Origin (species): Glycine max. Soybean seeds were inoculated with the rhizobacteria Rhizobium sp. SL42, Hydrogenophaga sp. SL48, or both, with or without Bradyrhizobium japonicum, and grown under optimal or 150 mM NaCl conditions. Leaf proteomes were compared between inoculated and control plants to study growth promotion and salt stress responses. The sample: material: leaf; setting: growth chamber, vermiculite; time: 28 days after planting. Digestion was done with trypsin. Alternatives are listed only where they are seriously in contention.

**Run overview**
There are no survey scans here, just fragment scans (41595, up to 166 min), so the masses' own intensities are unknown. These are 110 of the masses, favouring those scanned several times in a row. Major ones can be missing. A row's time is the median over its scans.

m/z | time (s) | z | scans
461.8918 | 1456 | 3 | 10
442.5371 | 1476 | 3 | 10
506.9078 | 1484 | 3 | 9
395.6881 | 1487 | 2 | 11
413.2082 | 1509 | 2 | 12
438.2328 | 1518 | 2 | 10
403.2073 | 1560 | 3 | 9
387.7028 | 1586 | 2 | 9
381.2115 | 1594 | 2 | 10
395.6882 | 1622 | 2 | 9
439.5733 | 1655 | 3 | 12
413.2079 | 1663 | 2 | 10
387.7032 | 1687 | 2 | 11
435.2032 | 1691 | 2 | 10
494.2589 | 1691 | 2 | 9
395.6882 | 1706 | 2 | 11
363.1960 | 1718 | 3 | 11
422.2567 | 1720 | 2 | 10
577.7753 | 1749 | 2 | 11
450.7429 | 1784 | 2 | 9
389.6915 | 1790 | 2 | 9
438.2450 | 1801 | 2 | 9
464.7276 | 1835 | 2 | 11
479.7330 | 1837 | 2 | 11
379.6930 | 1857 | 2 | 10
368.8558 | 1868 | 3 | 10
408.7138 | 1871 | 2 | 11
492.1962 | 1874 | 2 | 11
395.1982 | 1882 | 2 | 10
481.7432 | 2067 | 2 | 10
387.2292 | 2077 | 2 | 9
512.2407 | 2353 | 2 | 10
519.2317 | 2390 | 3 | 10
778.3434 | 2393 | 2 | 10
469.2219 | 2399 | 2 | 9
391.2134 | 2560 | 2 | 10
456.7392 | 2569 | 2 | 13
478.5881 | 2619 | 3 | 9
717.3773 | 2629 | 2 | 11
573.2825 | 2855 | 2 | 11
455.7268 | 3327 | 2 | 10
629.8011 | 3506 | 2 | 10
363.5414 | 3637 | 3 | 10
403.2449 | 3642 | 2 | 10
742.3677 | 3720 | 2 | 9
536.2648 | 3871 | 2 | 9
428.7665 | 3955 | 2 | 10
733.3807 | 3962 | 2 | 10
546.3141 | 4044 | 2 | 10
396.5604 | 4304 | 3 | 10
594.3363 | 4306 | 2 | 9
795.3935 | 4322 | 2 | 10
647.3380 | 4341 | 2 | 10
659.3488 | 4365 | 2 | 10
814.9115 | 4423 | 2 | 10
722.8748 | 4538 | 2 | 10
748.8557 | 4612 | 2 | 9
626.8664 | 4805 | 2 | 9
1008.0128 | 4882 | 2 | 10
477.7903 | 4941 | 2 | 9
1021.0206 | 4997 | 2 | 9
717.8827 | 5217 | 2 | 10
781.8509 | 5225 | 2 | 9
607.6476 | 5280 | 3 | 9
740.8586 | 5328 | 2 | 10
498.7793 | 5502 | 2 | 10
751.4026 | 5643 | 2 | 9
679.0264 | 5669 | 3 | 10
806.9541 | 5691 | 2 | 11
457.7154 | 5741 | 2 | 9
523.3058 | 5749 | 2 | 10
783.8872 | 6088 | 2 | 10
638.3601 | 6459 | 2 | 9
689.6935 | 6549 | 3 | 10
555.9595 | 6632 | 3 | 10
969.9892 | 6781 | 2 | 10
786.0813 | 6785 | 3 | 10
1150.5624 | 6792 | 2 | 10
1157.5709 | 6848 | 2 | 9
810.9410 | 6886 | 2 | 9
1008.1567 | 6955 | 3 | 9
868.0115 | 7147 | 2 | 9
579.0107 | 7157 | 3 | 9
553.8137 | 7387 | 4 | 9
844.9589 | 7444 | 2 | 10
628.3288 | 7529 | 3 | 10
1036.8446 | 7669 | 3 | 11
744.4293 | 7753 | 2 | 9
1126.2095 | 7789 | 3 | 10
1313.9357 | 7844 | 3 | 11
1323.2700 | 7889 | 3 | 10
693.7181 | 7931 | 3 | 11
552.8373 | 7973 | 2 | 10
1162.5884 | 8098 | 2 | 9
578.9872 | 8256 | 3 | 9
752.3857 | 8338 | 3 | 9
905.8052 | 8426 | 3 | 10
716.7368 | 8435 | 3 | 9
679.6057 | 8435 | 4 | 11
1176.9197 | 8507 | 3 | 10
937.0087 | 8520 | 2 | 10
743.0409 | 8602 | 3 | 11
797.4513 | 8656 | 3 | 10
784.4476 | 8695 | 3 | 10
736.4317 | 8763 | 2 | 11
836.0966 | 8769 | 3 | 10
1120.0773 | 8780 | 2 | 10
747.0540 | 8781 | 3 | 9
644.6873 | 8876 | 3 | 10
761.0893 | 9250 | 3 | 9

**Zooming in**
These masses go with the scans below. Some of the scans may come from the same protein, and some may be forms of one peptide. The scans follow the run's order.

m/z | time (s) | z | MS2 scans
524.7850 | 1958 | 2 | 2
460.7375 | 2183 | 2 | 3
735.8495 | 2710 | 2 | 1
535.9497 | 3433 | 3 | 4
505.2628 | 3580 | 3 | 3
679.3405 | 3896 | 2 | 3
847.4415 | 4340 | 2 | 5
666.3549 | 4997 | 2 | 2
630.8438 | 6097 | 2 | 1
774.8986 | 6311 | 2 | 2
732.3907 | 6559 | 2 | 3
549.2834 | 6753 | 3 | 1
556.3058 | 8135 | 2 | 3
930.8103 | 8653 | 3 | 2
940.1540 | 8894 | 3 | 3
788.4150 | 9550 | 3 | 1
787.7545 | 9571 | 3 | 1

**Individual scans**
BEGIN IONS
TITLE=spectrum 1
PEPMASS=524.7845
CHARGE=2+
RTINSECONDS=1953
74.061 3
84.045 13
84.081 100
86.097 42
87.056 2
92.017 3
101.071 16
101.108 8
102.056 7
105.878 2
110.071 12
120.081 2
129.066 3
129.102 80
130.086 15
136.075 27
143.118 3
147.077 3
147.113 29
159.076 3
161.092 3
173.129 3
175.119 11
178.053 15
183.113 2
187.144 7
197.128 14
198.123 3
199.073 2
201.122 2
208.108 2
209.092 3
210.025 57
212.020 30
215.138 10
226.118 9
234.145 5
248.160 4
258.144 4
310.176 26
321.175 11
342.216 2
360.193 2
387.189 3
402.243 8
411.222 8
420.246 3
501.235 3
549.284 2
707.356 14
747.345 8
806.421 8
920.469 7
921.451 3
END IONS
What each peak is: 84.081 is Imm-K-17 | 129.102 is y1-18 | 147.113 is y1 | 130.086 is y1-17 | 707.356 is y7 | 84.045 is Imm-E-18 | 321.175 is y3 | 226.118 is b2-17 | 806.421 is y8 | 101.108 is a1 | 102.056 is Imm-E | 920.469 is y9 | 234.145 is y2 | 420.246 is y4 | 87.056 is Imm-N | 549.284 is y5 | 342.216 is b3
Potential peptides:
- KNVSAEVSSK (almost certain)

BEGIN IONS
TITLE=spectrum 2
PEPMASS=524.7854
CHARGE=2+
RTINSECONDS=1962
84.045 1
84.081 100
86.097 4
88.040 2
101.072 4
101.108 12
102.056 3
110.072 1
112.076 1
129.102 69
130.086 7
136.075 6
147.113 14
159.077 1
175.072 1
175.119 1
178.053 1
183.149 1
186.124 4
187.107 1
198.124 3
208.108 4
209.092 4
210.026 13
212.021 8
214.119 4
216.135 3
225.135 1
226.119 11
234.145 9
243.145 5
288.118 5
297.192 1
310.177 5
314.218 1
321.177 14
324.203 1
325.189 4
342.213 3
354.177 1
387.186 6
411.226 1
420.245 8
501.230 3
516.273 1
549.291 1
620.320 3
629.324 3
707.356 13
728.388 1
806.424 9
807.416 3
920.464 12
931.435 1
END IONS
Same precursor as scan 1 and at about the same time. The peaks in common include scan 1's y1, y2, y3, y4, y5, y7, y8 and y9.
What each peak is: 84.081 is Imm-K-17 | 129.102 is y1-18 | 321.177 is y3 | 147.113 is y1 | 707.356 is y7 | 101.108 is a1 | 920.464 is y9 | 226.119 is b2-17 | 806.424 is y8 | 234.145 is y2 | 420.245 is y4 | 130.086 is y1-17 | 387.186 is int VSAE | 288.118 is int SAE | 243.145 is b2 | 325.189 is b3-17 | 620.320 is y6 | 216.135 is y2-18 | 629.324 is b6 | 342.213 is b3 | 102.056 is Imm-E | 728.388 is b7 | 324.203 is b3-18 | 516.273 is parent-17^2 | 225.135 is b2-18 | 549.291 is y5 | 84.045 is Imm-E-18 | 314.218 is a3
Potential peptides:
- KNVSAEVSSK (almost certain)

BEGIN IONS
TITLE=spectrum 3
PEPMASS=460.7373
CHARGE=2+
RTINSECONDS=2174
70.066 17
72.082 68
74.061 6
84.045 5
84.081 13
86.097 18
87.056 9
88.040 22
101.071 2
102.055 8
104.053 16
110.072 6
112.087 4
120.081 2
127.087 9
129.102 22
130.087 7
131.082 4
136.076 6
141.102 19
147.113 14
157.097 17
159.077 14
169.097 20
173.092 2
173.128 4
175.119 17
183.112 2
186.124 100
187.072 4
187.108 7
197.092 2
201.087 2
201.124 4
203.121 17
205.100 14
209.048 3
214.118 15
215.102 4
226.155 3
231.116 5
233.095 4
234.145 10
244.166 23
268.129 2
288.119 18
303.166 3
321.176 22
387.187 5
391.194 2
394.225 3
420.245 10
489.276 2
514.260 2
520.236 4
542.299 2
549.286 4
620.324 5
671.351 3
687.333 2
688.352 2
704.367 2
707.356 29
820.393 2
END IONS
Compared with scan 1, the neutral mass is about 128.09 Da lighter. Recurring here: that scan's y1, y2, y3, y4, y5 and y7. Shifted by that mass: scan 1's b3 to 214.118 (b2 here).
What each peak is: 186.124 is a2 | 72.082 is Imm-V | 707.356 is y7 | 321.176 is y3 | 129.102 is y1-18 | 169.097 is int VS-18 | 288.119 is int SAE | 214.118 is b2 | 159.077 is int SA | 147.113 is y1 | 84.081 is Imm-K-17 | 420.245 is y4 | 234.145 is y2 | 87.056 is a1 | 102.055 is Imm-E | 130.087 is y1-17 | 187.108 is int VS | 387.187 is int VSAE | 84.045 is Imm-E-18 | 620.324 is y6 | 549.286 is y5 | 131.082 is int SA-28 | 303.166 is y3-18 | 687.333 is b7 | 197.092 is b2-17 | 173.092 is int AE-28 | 201.087 is int AE
Potential peptides:
- NVSAEVSSK (almost certain)

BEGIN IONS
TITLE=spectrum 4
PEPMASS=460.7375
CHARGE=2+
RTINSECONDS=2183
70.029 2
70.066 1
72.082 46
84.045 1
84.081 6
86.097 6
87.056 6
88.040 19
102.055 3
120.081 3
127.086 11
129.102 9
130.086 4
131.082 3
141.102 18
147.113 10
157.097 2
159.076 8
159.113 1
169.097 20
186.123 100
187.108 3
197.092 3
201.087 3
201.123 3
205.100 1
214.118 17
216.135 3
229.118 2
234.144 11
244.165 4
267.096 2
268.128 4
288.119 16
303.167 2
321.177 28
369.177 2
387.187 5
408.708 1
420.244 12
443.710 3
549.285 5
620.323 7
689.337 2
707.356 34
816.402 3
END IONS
The same precursor as scan 3 and at about the same time. Recurring here: that scan's b2, y1, y2, y3, y4, y5, y6 and y7.
What each peak is: 186.123 is a2 | 72.082 is Imm-V | 707.356 is y7 | 321.177 is y3 | 169.097 is int VS-18 | 214.118 is b2 | 288.119 is int SAE | 420.244 is y4 | 234.144 is y2 | 147.113 is y1 | 129.102 is y1-18 | 159.076 is int SA | 620.323 is y6 | 87.056 is a1 | 84.081 is Imm-K-17 | 387.187 is int VSAE | 549.285 is y5 | 130.086 is y1-17 | 216.135 is y2-18 | 201.123 is int EV-28 | 197.092 is b2-17 | 102.055 is Imm-E | 131.082 is int SA-28 | 187.108 is int VS | 201.087 is int AE | 303.167 is y3-18 | 229.118 is int EV | 84.045 is Imm-E-18 | 159.113 is int VS-28
Potential peptides:
- NVSAEVSSK (almost certain)

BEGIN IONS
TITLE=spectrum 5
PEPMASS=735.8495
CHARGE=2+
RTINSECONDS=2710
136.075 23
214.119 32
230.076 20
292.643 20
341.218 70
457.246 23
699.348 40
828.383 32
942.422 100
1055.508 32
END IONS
What each peak is: 942.422 is y8 | 699.348 is y6 | 828.383 is y7 | 214.119 is b2 | 1055.508 is y9 | 457.246 is y4 | 230.076 is int ND
Potential peptides:
- VNDSLNEQNQGPR (almost certain)

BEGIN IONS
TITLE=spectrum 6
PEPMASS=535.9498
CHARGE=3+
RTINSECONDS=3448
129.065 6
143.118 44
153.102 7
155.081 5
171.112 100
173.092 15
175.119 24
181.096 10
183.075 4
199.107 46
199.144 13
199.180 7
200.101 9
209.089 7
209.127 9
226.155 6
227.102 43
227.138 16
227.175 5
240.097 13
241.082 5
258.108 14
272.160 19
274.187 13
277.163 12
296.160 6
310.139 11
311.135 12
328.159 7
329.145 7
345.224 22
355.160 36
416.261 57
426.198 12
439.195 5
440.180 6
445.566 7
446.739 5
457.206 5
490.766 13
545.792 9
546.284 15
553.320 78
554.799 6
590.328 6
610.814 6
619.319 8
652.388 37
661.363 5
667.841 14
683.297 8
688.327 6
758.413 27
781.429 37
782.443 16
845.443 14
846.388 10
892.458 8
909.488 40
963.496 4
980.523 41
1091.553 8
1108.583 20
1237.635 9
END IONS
What each peak is: 171.112 is b2 | 553.320 is y5 | 416.261 is y4 | 199.107 is int TP | 143.118 is a2 | 227.102 is int PE | 980.523 is y9 | 909.488 is y8 | 652.388 is y6 | 781.429 is y7 | 355.160 is int PEQ | 175.119 is y1 | 345.224 is y3 | 1108.583 is y10 | 272.160 is b3 | 546.284 is y10-17^2 | 173.092 is int AT | 258.108 is int EQ | 667.841 is y12^2 | 274.187 is y2 | 240.097 is int EQ-18 | 490.766 is y9^2 | 311.135 is int EQA-18 | 426.198 is int PEQA | 277.163 is y5^2 | 181.096 is int TP-18 | 1237.635 is y11 | 200.101 is int QA | 545.792 is y10-18^2 | 619.319 is y11^2 | 683.297 is int PEQAQE | 892.458 is y8-17 | 1091.553 is y10-17 | 328.159 is int QAQ | 445.566 is y12^3 | 153.102 is b2-18 | 329.145 is int EQA | 554.799 is y10^2 | 457.206 is int EQAQ | 155.081 is int AT-18 | 446.739 is y8-17^2 | 963.496 is y9-17
Potential peptides:
- VATPEQAQEVHAAVR (almost certain)

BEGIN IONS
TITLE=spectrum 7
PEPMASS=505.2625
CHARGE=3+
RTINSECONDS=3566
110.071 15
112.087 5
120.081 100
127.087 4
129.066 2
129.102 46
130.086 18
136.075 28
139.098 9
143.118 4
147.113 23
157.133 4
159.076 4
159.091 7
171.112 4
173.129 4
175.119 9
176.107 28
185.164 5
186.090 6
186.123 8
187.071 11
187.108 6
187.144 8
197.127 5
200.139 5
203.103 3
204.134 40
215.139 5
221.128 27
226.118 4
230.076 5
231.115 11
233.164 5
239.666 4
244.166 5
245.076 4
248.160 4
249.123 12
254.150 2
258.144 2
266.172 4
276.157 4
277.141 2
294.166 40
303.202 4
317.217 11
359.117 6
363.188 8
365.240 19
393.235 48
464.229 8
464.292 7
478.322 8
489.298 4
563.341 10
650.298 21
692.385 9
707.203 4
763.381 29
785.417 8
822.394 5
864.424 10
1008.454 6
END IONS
What each peak is: 120.081 is Imm-F | 393.235 is b3 | 129.102 is y1-18 | 294.166 is b2 | 204.134 is y2 | 147.113 is y1 | 365.240 is a3 | 130.086 is y1-17 | 110.071 is Imm-H | 317.217 is y3 | 187.071 is int GE | 563.341 is b5 | 692.385 is b6 | 186.123 is y2-18 | 464.292 is y4 | 187.108 is y2-17 | 359.117 is int END | 1008.454 is y9 | 230.076 is int ND | 112.087 is Imm-R-17 | 822.394 is y7 | 489.298 is b4-17 | 143.118 is int IG-28 | 159.076 is int GE-28 | 245.076 is int DE | 276.157 is b2-18 | 171.112 is int IG | 266.172 is a2 | 277.141 is b2-17
Potential peptides:
- RHVIGENDEFIGK (almost certain)
Further peaks fit a co-eluting peptide: FTLGETSEK (2+), giving 249.123 is b2 | 363.188 is y3 | 650.298 is y6 | 763.381 is y7 | 864.424 is y8

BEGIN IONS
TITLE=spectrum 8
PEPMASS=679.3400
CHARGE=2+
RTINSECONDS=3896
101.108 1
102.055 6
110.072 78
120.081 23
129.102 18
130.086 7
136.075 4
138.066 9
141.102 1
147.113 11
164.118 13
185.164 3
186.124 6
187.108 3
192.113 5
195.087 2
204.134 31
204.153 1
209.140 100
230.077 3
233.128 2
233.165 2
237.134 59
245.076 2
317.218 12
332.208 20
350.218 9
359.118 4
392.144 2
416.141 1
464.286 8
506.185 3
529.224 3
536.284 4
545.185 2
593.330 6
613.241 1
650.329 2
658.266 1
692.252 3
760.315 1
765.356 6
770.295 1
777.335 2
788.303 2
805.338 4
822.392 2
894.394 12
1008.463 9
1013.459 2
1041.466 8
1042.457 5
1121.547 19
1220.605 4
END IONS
Relative to scan 7, the neutral mass is about 156.10 Da lighter. Shared peaks include scan 7's y1, y2, y3, y4, y7 and y9. Moved by the same mass: scan 7's b3 to 237.134 (b2 here), b6 to 536.284 (b5 here).
What each peak is: 209.140 is a2 | 110.072 is Imm-H | 237.134 is b2 | 204.134 is y2 | 120.081 is Imm-F | 332.208 is b3-18 | 1121.547 is y10 | 129.102 is y1-18 | 894.394 is b8 | 317.218 is y3 | 147.113 is y1 | 350.218 is b3 | 1008.463 is y9 | 1041.466 is b9 | 464.286 is y4 | 130.086 is y1-17 | 765.356 is b7 | 186.124 is y2-18 | 593.330 is y5 | 102.055 is Imm-E | 1220.605 is y11 | 536.284 is b5 | 359.118 is int END | 506.185 is int NDEF | 230.077 is int ND | 187.108 is y2-17 | 392.144 is int DEF | 822.392 is y7 | 650.329 is b6 | 245.076 is int DE | 416.141 is int GEND | 101.108 is Imm-K
Potential peptides:
- HVIGENDEFIGK (almost certain)

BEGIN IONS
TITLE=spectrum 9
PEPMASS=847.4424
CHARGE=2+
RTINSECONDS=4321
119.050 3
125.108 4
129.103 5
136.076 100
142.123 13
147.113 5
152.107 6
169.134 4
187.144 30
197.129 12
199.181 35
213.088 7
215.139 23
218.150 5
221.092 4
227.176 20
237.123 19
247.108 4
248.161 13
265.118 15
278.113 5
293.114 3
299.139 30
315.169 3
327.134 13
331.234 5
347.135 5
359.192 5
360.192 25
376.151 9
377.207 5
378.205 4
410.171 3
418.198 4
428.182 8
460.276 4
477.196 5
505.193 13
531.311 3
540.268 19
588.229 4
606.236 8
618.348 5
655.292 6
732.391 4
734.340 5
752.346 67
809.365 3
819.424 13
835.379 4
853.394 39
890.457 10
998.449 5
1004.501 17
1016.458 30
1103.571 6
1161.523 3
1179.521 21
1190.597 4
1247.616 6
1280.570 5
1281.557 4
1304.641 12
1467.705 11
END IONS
What each peak is: 136.076 is Imm-Y | 199.181 is a2 | 227.176 is b2 | 1004.501 is y10 | 819.424 is y8 | 1304.641 is y14 | 1467.705 is y15 | 890.457 is y9 | 1103.571 is y11 | 1247.616 is y13 | 147.113 is y1 | 331.234 is y3 | 278.113 is int YGG | 218.150 is y2 | 618.348 is y6 | 129.103 is y1-18 | 732.391 is y7 | 460.276 is y4 | 1190.597 is y12 | 531.311 is y5
Potential peptides:
- IIYGGSVNASNSAELAK (almost certain)

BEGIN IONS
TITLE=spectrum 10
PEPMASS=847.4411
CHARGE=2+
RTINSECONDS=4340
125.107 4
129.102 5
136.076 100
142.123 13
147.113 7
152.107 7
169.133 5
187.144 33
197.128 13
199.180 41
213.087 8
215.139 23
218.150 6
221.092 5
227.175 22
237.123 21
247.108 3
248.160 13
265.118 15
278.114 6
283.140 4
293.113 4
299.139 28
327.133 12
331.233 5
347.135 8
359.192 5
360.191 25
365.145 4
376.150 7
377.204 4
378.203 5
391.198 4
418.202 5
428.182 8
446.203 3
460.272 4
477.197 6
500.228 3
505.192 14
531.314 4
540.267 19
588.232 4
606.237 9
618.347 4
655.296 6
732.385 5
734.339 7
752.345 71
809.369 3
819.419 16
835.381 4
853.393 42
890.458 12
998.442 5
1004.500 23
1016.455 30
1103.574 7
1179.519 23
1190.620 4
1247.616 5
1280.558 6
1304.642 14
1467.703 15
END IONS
Same precursor as scan 9 and at about the same time. Shared peaks include that scan's y7, y8, y9, y10, y11, y13, y14 and y15.
What each peak is: 136.076 is Imm-Y | 199.180 is a2 | 1004.500 is y10 | 227.175 is b2 | 819.419 is y8 | 1467.703 is y15 | 1304.642 is y14 | 890.458 is y9 | 147.113 is y1 | 1103.574 is y11 | 278.114 is int YGG | 218.150 is y2 | 129.102 is y1-18 | 331.233 is y3 | 732.385 is y7 | 1247.616 is y13 | 365.145 is int YGGS | 460.272 is y4 | 618.347 is y6 | 391.198 is int IYGG | 531.314 is y5
Potential peptides:
- IIYGGSVNASNSAELAK (almost certain)

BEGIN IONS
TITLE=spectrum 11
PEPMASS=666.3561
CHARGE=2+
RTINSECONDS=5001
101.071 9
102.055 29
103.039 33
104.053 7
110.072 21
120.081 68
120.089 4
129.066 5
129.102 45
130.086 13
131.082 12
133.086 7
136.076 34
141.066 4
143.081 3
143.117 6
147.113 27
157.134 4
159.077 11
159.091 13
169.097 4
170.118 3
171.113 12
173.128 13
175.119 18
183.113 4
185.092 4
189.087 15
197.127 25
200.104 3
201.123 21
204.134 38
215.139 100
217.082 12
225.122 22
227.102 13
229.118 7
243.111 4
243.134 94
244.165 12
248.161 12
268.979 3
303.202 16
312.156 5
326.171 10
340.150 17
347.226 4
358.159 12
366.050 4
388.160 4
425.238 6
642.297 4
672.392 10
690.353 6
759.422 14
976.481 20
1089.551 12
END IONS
What each peak is: 215.139 is a2 | 243.134 is b2 | 129.102 is y1-18 | 204.134 is y2 | 102.055 is Imm-E | 147.113 is y1 | 225.122 is b2-18 | 976.481 is y9 | 303.202 is y3 | 130.086 is y1-17 | 159.091 is Imm-W | 101.071 is Imm-Q | 425.238 is b4-18 | 690.353 is y6 | 388.160 is int NSW
Potential peptides:
- IEISAQNSWVGK (highly likely)

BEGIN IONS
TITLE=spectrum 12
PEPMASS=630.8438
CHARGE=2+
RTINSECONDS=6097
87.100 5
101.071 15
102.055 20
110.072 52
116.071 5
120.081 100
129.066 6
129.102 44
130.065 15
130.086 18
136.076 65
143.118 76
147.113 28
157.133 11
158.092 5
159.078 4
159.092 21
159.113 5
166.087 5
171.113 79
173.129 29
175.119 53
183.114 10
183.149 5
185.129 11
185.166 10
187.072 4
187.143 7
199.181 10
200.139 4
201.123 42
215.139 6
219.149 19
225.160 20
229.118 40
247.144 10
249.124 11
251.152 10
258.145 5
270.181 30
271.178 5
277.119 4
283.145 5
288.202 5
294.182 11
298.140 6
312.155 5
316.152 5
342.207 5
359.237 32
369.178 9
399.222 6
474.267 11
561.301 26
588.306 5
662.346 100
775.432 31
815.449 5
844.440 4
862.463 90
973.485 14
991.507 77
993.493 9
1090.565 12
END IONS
What each peak is: 662.346 is y6 | 862.463 is y8 | 171.113 is b2 | 991.507 is y9 | 143.118 is a2 | 175.119 is y1 | 201.123 is int SI | 229.118 is int VE | 359.237 is y3 | 775.432 is y7 | 270.181 is b3 | 173.129 is int SI-28 | 561.301 is y5 | 102.055 is Imm-E | 973.485 is b10 | 1090.565 is y10 | 474.267 is y4 | 185.129 is int AL | 157.133 is int AL-28 | 183.114 is int SI-18 | 187.143 is int IT-28 | 215.139 is int IT | 399.222 is b4 | 298.140 is int VES-18 | 316.152 is int VES | 271.178 is y2-17 | 288.202 is y2 | 158.092 is y1-17 | 159.078 is int DA-28 | 187.072 is int DA
Potential peptides:
- GLVESITSDALR (almost certain)

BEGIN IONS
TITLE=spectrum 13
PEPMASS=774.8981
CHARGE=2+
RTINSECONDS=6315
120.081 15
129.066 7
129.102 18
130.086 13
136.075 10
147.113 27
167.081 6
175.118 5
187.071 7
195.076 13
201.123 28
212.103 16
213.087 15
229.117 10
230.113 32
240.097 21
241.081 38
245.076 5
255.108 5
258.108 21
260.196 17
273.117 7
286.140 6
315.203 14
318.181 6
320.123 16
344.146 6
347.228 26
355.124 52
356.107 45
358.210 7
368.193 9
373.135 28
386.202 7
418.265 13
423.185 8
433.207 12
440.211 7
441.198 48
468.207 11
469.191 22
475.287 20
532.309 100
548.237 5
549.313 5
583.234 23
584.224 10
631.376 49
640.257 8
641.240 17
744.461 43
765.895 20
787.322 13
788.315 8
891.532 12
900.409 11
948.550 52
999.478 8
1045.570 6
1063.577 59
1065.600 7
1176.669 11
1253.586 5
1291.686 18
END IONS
What each peak is: 532.309 is y6 | 1063.577 is y11 | 948.550 is y10 | 355.124 is b3-18 | 631.376 is y7 | 356.107 is b3-17 | 744.461 is y8 | 241.081 is b2-17 | 230.113 is a2 | 201.123 is int SL | 373.135 is b3 | 147.113 is y1 | 347.228 is y3 | 583.234 is b5-18 | 469.191 is b4-17 | 258.108 is b2 | 240.097 is b2-18 | 475.287 is y5 | 765.895 is parent-18^2 | 1291.686 is y13 | 129.102 is y1-18 | 260.196 is y2 | 641.240 is b6-17 | 320.123 is int DGF | 120.081 is Imm-F | 130.086 is y1-17 | 418.265 is y4 | 787.322 is b7-18 | 433.207 is int IDGF | 891.532 is y9 | 1176.669 is y12 | 468.207 is b4-18 | 900.409 is b8-18 | 584.224 is b5-17 | 229.117 is int DI | 999.478 is b9-18 | 640.257 is b6-18 | 788.315 is b7-17 | 273.117 is int GGAS | 129.066 is int GA | 318.181 is int GFL | 344.146 is int DID | 286.140 is int IDG | 1045.570 is y11-18 | 245.076 is int ED
Potential peptides:
- QEDIDGFLVGGASLK (almost certain)

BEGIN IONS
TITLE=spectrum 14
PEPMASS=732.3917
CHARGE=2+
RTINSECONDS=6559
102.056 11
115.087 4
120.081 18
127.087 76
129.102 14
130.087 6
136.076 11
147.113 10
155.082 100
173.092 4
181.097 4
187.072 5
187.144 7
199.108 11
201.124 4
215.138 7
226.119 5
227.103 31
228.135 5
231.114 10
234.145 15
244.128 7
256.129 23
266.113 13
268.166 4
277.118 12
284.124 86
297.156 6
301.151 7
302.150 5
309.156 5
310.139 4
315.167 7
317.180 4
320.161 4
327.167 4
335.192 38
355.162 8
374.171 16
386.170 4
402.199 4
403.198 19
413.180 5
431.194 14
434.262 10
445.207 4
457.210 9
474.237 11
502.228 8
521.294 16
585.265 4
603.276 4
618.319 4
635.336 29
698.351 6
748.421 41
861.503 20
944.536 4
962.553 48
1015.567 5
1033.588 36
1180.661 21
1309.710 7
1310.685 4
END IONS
What each peak is: 155.082 is b2 | 284.124 is b3 | 127.087 is a2 | 962.553 is y9 | 748.421 is y7 | 335.192 is y3 | 1033.588 is y10 | 227.103 is int PE | 635.336 is y6 | 256.129 is a3 | 1180.661 is y11 | 861.503 is y8 | 403.198 is a4 | 120.081 is Imm-F | 521.294 is y5 | 374.171 is int PEF | 234.145 is y2 | 431.194 is b4 | 129.102 is y1-18 | 266.113 is b3-18 | 277.118 is int EF | 199.108 is int PE-28 | 102.056 is Imm-E | 474.237 is a5 | 147.113 is y1 | 434.262 is y4 | 502.228 is b5 | 301.151 is int NSV | 215.138 is int TI | 1309.710 is y12 | 315.167 is int INS | 187.144 is int TI-28 | 130.087 is y1-17 | 698.351 is b7-18 | 297.156 is int INS-18 | 302.150 is int FAT-18 | 413.180 is b4-18 | 228.135 is int IN | 173.092 is int AT | 402.199 is int NSVT | 585.265 is b6-18 | 320.161 is int FAT | 944.536 is y9-18 | 445.207 is int PEFA | 201.124 is int VT | 603.276 is b6 | 317.180 is y3-18
Potential peptides:
- GPEFATIINSVTSK (almost certain)

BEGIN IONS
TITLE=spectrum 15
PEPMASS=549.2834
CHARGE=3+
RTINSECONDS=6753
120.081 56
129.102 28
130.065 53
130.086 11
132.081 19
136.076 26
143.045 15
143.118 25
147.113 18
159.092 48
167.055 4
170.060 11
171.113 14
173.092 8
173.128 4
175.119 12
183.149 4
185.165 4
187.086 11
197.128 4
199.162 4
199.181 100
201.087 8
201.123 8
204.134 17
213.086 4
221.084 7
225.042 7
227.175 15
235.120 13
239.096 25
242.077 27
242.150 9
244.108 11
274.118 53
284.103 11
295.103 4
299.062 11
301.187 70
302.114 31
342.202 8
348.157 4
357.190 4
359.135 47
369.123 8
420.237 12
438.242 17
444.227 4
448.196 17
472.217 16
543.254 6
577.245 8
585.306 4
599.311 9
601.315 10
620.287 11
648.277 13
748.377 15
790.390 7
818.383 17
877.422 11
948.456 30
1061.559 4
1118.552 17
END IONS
What each peak is: 199.181 is a2 | 301.187 is y3 | 120.081 is Imm-F | 274.118 is int DW-28 | 159.092 is Imm-W | 359.135 is int DWG | 302.114 is int DW | 948.456 is y8 | 129.102 is y1-18 | 136.076 is Imm-Y | 143.118 is int GL-28 | 147.113 is y1 | 1118.552 is y10 | 438.242 is y4 | 204.134 is y2 | 448.196 is int FYH | 472.217 is int IDWG | 227.175 is b2 | 748.377 is y6 | 171.113 is int GL | 235.120 is int HP | 420.237 is y4-18 | 244.108 is int WG | 130.086 is y1-17 | 877.422 is y7 | 601.315 is y5 | 242.150 is int GLA | 201.087 is int AE | 173.092 is int AE-28 | 342.202 is b3 | 348.157 is int AEF | 585.306 is b5 | 357.190 is int WGL
Potential peptides:
- LIDWGLAEFYHPGK (almost certain)

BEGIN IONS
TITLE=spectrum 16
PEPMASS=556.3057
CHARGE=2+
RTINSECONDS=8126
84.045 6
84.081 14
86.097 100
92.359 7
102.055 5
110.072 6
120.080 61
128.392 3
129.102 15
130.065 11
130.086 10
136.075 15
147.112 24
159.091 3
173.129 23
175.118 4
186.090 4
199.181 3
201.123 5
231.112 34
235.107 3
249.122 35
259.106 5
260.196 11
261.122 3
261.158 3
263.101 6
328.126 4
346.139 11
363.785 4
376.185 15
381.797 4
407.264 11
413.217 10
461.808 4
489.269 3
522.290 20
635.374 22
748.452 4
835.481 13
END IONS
What each peak is: 86.097 is Imm-L/I | 120.080 is Imm-F | 249.122 is a2 | 147.112 is y1 | 173.129 is int SL-28 | 635.374 is y5 | 522.290 is y4 | 376.185 is int LDF | 129.102 is y1-18 | 84.081 is Imm-K-17 | 835.481 is y7 | 260.196 is y2 | 407.264 is y3 | 346.139 is b3-18 | 130.086 is y1-17 | 84.045 is Imm-E-18 | 263.101 is int DF | 259.106 is b2-18 | 201.123 is int SL | 102.055 is a1 | 748.452 is y6 | 489.269 is int LLDF | 261.158 is int FL | 235.107 is int FS
Potential peptides:
- EFSLLDFLK (almost certain)

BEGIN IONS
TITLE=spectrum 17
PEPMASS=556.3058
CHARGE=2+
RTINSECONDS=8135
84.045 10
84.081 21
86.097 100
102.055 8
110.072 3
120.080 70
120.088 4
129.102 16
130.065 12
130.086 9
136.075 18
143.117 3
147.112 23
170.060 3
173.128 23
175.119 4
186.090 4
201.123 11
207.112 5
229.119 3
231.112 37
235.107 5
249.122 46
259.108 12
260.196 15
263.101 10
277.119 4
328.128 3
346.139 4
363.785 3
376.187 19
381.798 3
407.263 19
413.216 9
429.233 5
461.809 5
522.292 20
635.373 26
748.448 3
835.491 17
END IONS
The same precursor as scan 16 and at about the same time. Shared peaks include scan 16's y1, y2, y3, y4, y5, y6 and y7.
What each peak is: 86.097 is Imm-L/I | 120.080 is Imm-F | 249.122 is a2 | 635.373 is y5 | 173.128 is int SL-28 | 147.112 is y1 | 84.081 is Imm-K-17 | 522.292 is y4 | 407.263 is y3 | 376.187 is int LDF | 835.491 is y7 | 129.102 is y1-18 | 260.196 is y2 | 259.108 is b2-18 | 201.123 is int SL | 263.101 is int DF | 84.045 is Imm-E-18 | 130.086 is y1-17 | 102.055 is a1 | 235.107 is int FS | 207.112 is int FS-28 | 429.233 is int SLLD | 277.119 is b2 | 346.139 is b3-18 | 748.448 is y6 | 229.119 is int LD
Potential peptides:
- EFSLLDFLK (almost certain)

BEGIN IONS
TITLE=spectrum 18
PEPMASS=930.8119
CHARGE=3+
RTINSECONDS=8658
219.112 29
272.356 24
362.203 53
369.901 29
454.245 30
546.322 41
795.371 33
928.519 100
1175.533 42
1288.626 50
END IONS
What each peak is: 928.519 is y9 | 362.203 is y4 | 546.322 is y6 | 454.245 is int PVWA | 219.112 is b2
Potential peptides:
- AFADAVPSWDNIVIAYEPVWAIGTGK (about even)

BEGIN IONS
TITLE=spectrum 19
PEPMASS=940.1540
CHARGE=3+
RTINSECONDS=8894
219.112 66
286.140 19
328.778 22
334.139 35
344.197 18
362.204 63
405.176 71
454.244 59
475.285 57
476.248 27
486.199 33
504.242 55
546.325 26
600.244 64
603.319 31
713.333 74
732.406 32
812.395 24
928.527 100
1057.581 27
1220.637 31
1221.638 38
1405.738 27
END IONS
What each peak is: 928.527 is y9 | 405.176 is b4 | 219.112 is b2 | 600.244 is int PSWDN | 362.204 is y4 | 454.244 is int PVWA | 475.285 is y5 | 504.242 is b5 | 1221.638 is y11 M+1 | 334.139 is int FAD | 486.199 is int PSWD | 732.406 is y7 | 603.319 is b6 | 1220.637 is y11 | 1057.581 is y10 | 476.248 is a5 | 546.325 is y6 | 286.140 is int ADV | 344.197 is y4-18
Potential peptides:
- AFADVVPSWDNIVIAYEPVWAIGTGK (highly likely)

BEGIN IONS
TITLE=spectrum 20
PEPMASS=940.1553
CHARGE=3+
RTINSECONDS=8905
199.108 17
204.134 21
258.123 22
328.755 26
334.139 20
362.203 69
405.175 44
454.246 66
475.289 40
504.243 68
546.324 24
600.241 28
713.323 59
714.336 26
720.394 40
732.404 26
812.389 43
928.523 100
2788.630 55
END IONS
The same precursor as scan 19 and at about the same time. Shared peaks include scan 19's b4, b5, y4, y5, y6, y7 and y9.
What each peak is: 928.523 is y9 | 362.203 is y4 | 504.243 is b5 | 454.246 is int PVWA | 713.323 is int PSWDNI | 405.175 is b4 | 475.289 is y5 | 600.241 is int PSWDN | 732.404 is y7 | 546.324 is y6 | 258.123 is int WA | 204.134 is y2 | 334.139 is int FAD
Potential peptides:
- AFADVVPSWDNIVIAYEPVWAIGTGK (highly likely)

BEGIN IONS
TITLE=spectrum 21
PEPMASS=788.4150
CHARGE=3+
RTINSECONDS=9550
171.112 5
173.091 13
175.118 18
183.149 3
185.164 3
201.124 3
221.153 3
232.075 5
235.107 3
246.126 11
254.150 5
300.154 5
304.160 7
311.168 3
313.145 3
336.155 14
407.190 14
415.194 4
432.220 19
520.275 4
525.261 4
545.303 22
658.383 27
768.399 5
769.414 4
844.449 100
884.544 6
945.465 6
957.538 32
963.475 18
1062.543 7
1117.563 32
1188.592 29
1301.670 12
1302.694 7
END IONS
What each peak is: 844.449 is y7 | 1117.563 is y9 | 957.538 is y8 | 1188.592 is y10 | 658.383 is y5 | 545.303 is y4 | 432.220 is y3 | 963.475 is b10 | 175.118 is y1 | 407.190 is b4 | 336.155 is b3 | 173.091 is b2 | 1301.670 is y11 | 1062.543 is b11 | 304.160 is y2 | 945.465 is b10-18 | 232.075 is int AC[Carbamidomethyl] | 171.112 is int GL | 300.154 is int EGL | 520.275 is b5 | 769.414 is y6-18 | 415.194 is y3-17 | 235.107 is int AY | 201.124 is int LS
Potential peptides:
- TAYALSEGLGVIAC[Carbamidomethyl]IGELLQER (almost certain)

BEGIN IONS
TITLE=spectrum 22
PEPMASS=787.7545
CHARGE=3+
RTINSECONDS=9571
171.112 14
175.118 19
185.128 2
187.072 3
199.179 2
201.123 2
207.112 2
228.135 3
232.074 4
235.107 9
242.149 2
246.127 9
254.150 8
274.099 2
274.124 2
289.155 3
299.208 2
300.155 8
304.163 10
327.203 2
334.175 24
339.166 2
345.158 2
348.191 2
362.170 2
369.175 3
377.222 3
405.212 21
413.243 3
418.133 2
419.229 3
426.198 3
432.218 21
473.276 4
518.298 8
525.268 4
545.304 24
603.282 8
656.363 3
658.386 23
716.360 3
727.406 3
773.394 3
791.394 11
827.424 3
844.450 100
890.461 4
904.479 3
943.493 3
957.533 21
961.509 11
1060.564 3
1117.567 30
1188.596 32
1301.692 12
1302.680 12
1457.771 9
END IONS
What each peak is: 844.450 is y7 | 1188.596 is y10 | 1117.567 is y9 | 334.175 is b3 | 545.304 is y4 | 658.386 is y5 | 957.533 is y8 | 405.212 is b4 | 432.218 is y3 | 175.118 is y1 | 171.112 is b2 | 1301.692 is y11 | 791.394 is b8 | 961.509 is b10 | 304.163 is y2 | 235.107 is int YA | 1457.771 is y13 | 300.155 is int EGL | 518.298 is b5 | 232.074 is int AC[Carbamidomethyl] | 716.360 is b7-18 | 827.424 is y7-17 | 1060.564 is b11 | 904.479 is b9 | 943.493 is b10-18 | 228.135 is int GLG | 187.072 is int EG | 345.158 is int IAC[Carbamidomethyl] | 348.191 is int YAL | 327.203 is int GLGV | 185.128 is int AL | 242.149 is int LQ | 201.123 is int LS | 207.112 is int YA-28
Potential peptides:
- AVYALSEGLGVIAC[Carbamidomethyl]IGELLQER (almost certain)

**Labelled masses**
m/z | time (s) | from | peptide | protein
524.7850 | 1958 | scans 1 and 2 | KNVSAEVSSK | Triosephosphate isomerase, chloroplastic (C6TK33)
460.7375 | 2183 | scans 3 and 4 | NVSAEVSSK | Triosephosphate isomerase, chloroplastic (C6TK33)
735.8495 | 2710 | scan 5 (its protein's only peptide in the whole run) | VNDSLNEQNQGPR | YTH domain-containing family protein (A0A0R4J3X2) (rests on one peptide)
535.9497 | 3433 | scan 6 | VATPEQAQEVHAAVR | Triosephosphate isomerase, chloroplastic (C6TK33)
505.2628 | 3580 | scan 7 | RHVIGENDEFIGK | Triosephosphate isomerase, chloroplastic (C6TK33)
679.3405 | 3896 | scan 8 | HVIGENDEFIGK | Triosephosphate isomerase, chloroplastic (C6TK33)
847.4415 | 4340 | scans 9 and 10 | IIYGGSVNASNSAELAK | Triosephosphate isomerase, chloroplastic (C6TK33)
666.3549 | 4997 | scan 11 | IEISAQNSWVGK | Triosephosphate isomerase, chloroplastic (C6TK33)
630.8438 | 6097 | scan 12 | GLVESITSDALR | Tyrosine--tRNA ligase (K7KAB4)
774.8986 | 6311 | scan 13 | QEDIDGFLVGGASLK | Triosephosphate isomerase, chloroplastic (C6TK33)
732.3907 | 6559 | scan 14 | GPEFATIINSVTSK | Triosephosphate isomerase, chloroplastic (C6TK33)
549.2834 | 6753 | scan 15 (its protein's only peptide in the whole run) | LIDWGLAEFYHPGK | Casein kinase II subunit alpha (A0A368UI44) (rests on one peptide)
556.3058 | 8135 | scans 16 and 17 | EFSLLDFLK | Tyrosine--tRNA ligase (K7KAB4)
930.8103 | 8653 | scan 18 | AFADAVPSWDNIVIAYEPVWAIGTGK (uncertain) | a variant or close relative of Triosephosphate isomerase, chloroplastic (C6TK33), if the peptide is right
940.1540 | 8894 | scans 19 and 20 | AFADVVPSWDNIVIAYEPVWAIGTGK | Triosephosphate isomerase, chloroplastic (C6TK33)
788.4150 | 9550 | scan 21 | TAYALSEGLGVIAC[Carbamidomethyl]IGELLQER | a variant or close relative of Triosephosphate isomerase, chloroplastic (C6TK33)
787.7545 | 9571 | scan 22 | AVYALSEGLGVIAC[Carbamidomethyl]IGELLQER | Triosephosphate isomerase, chloroplastic (C6TK33)

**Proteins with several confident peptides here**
- Scans 1, 2, 3, 4, 6, 7, 8, 9, 10, 11, 13, 14, 19, 20, 21 and 22: 12 peptides of Triosephosphate isomerase, chloroplastic (LOC100798459, C6TK33) or of its close relatives. Scan 18 may belong here too.
- Scans 12, 16 and 17: 2 peptides of Tyrosine--tRNA ligase (GLYMA_02G234500, K7KAB4). These scans cover residues 66-77 and 200-208 of its 572 residues.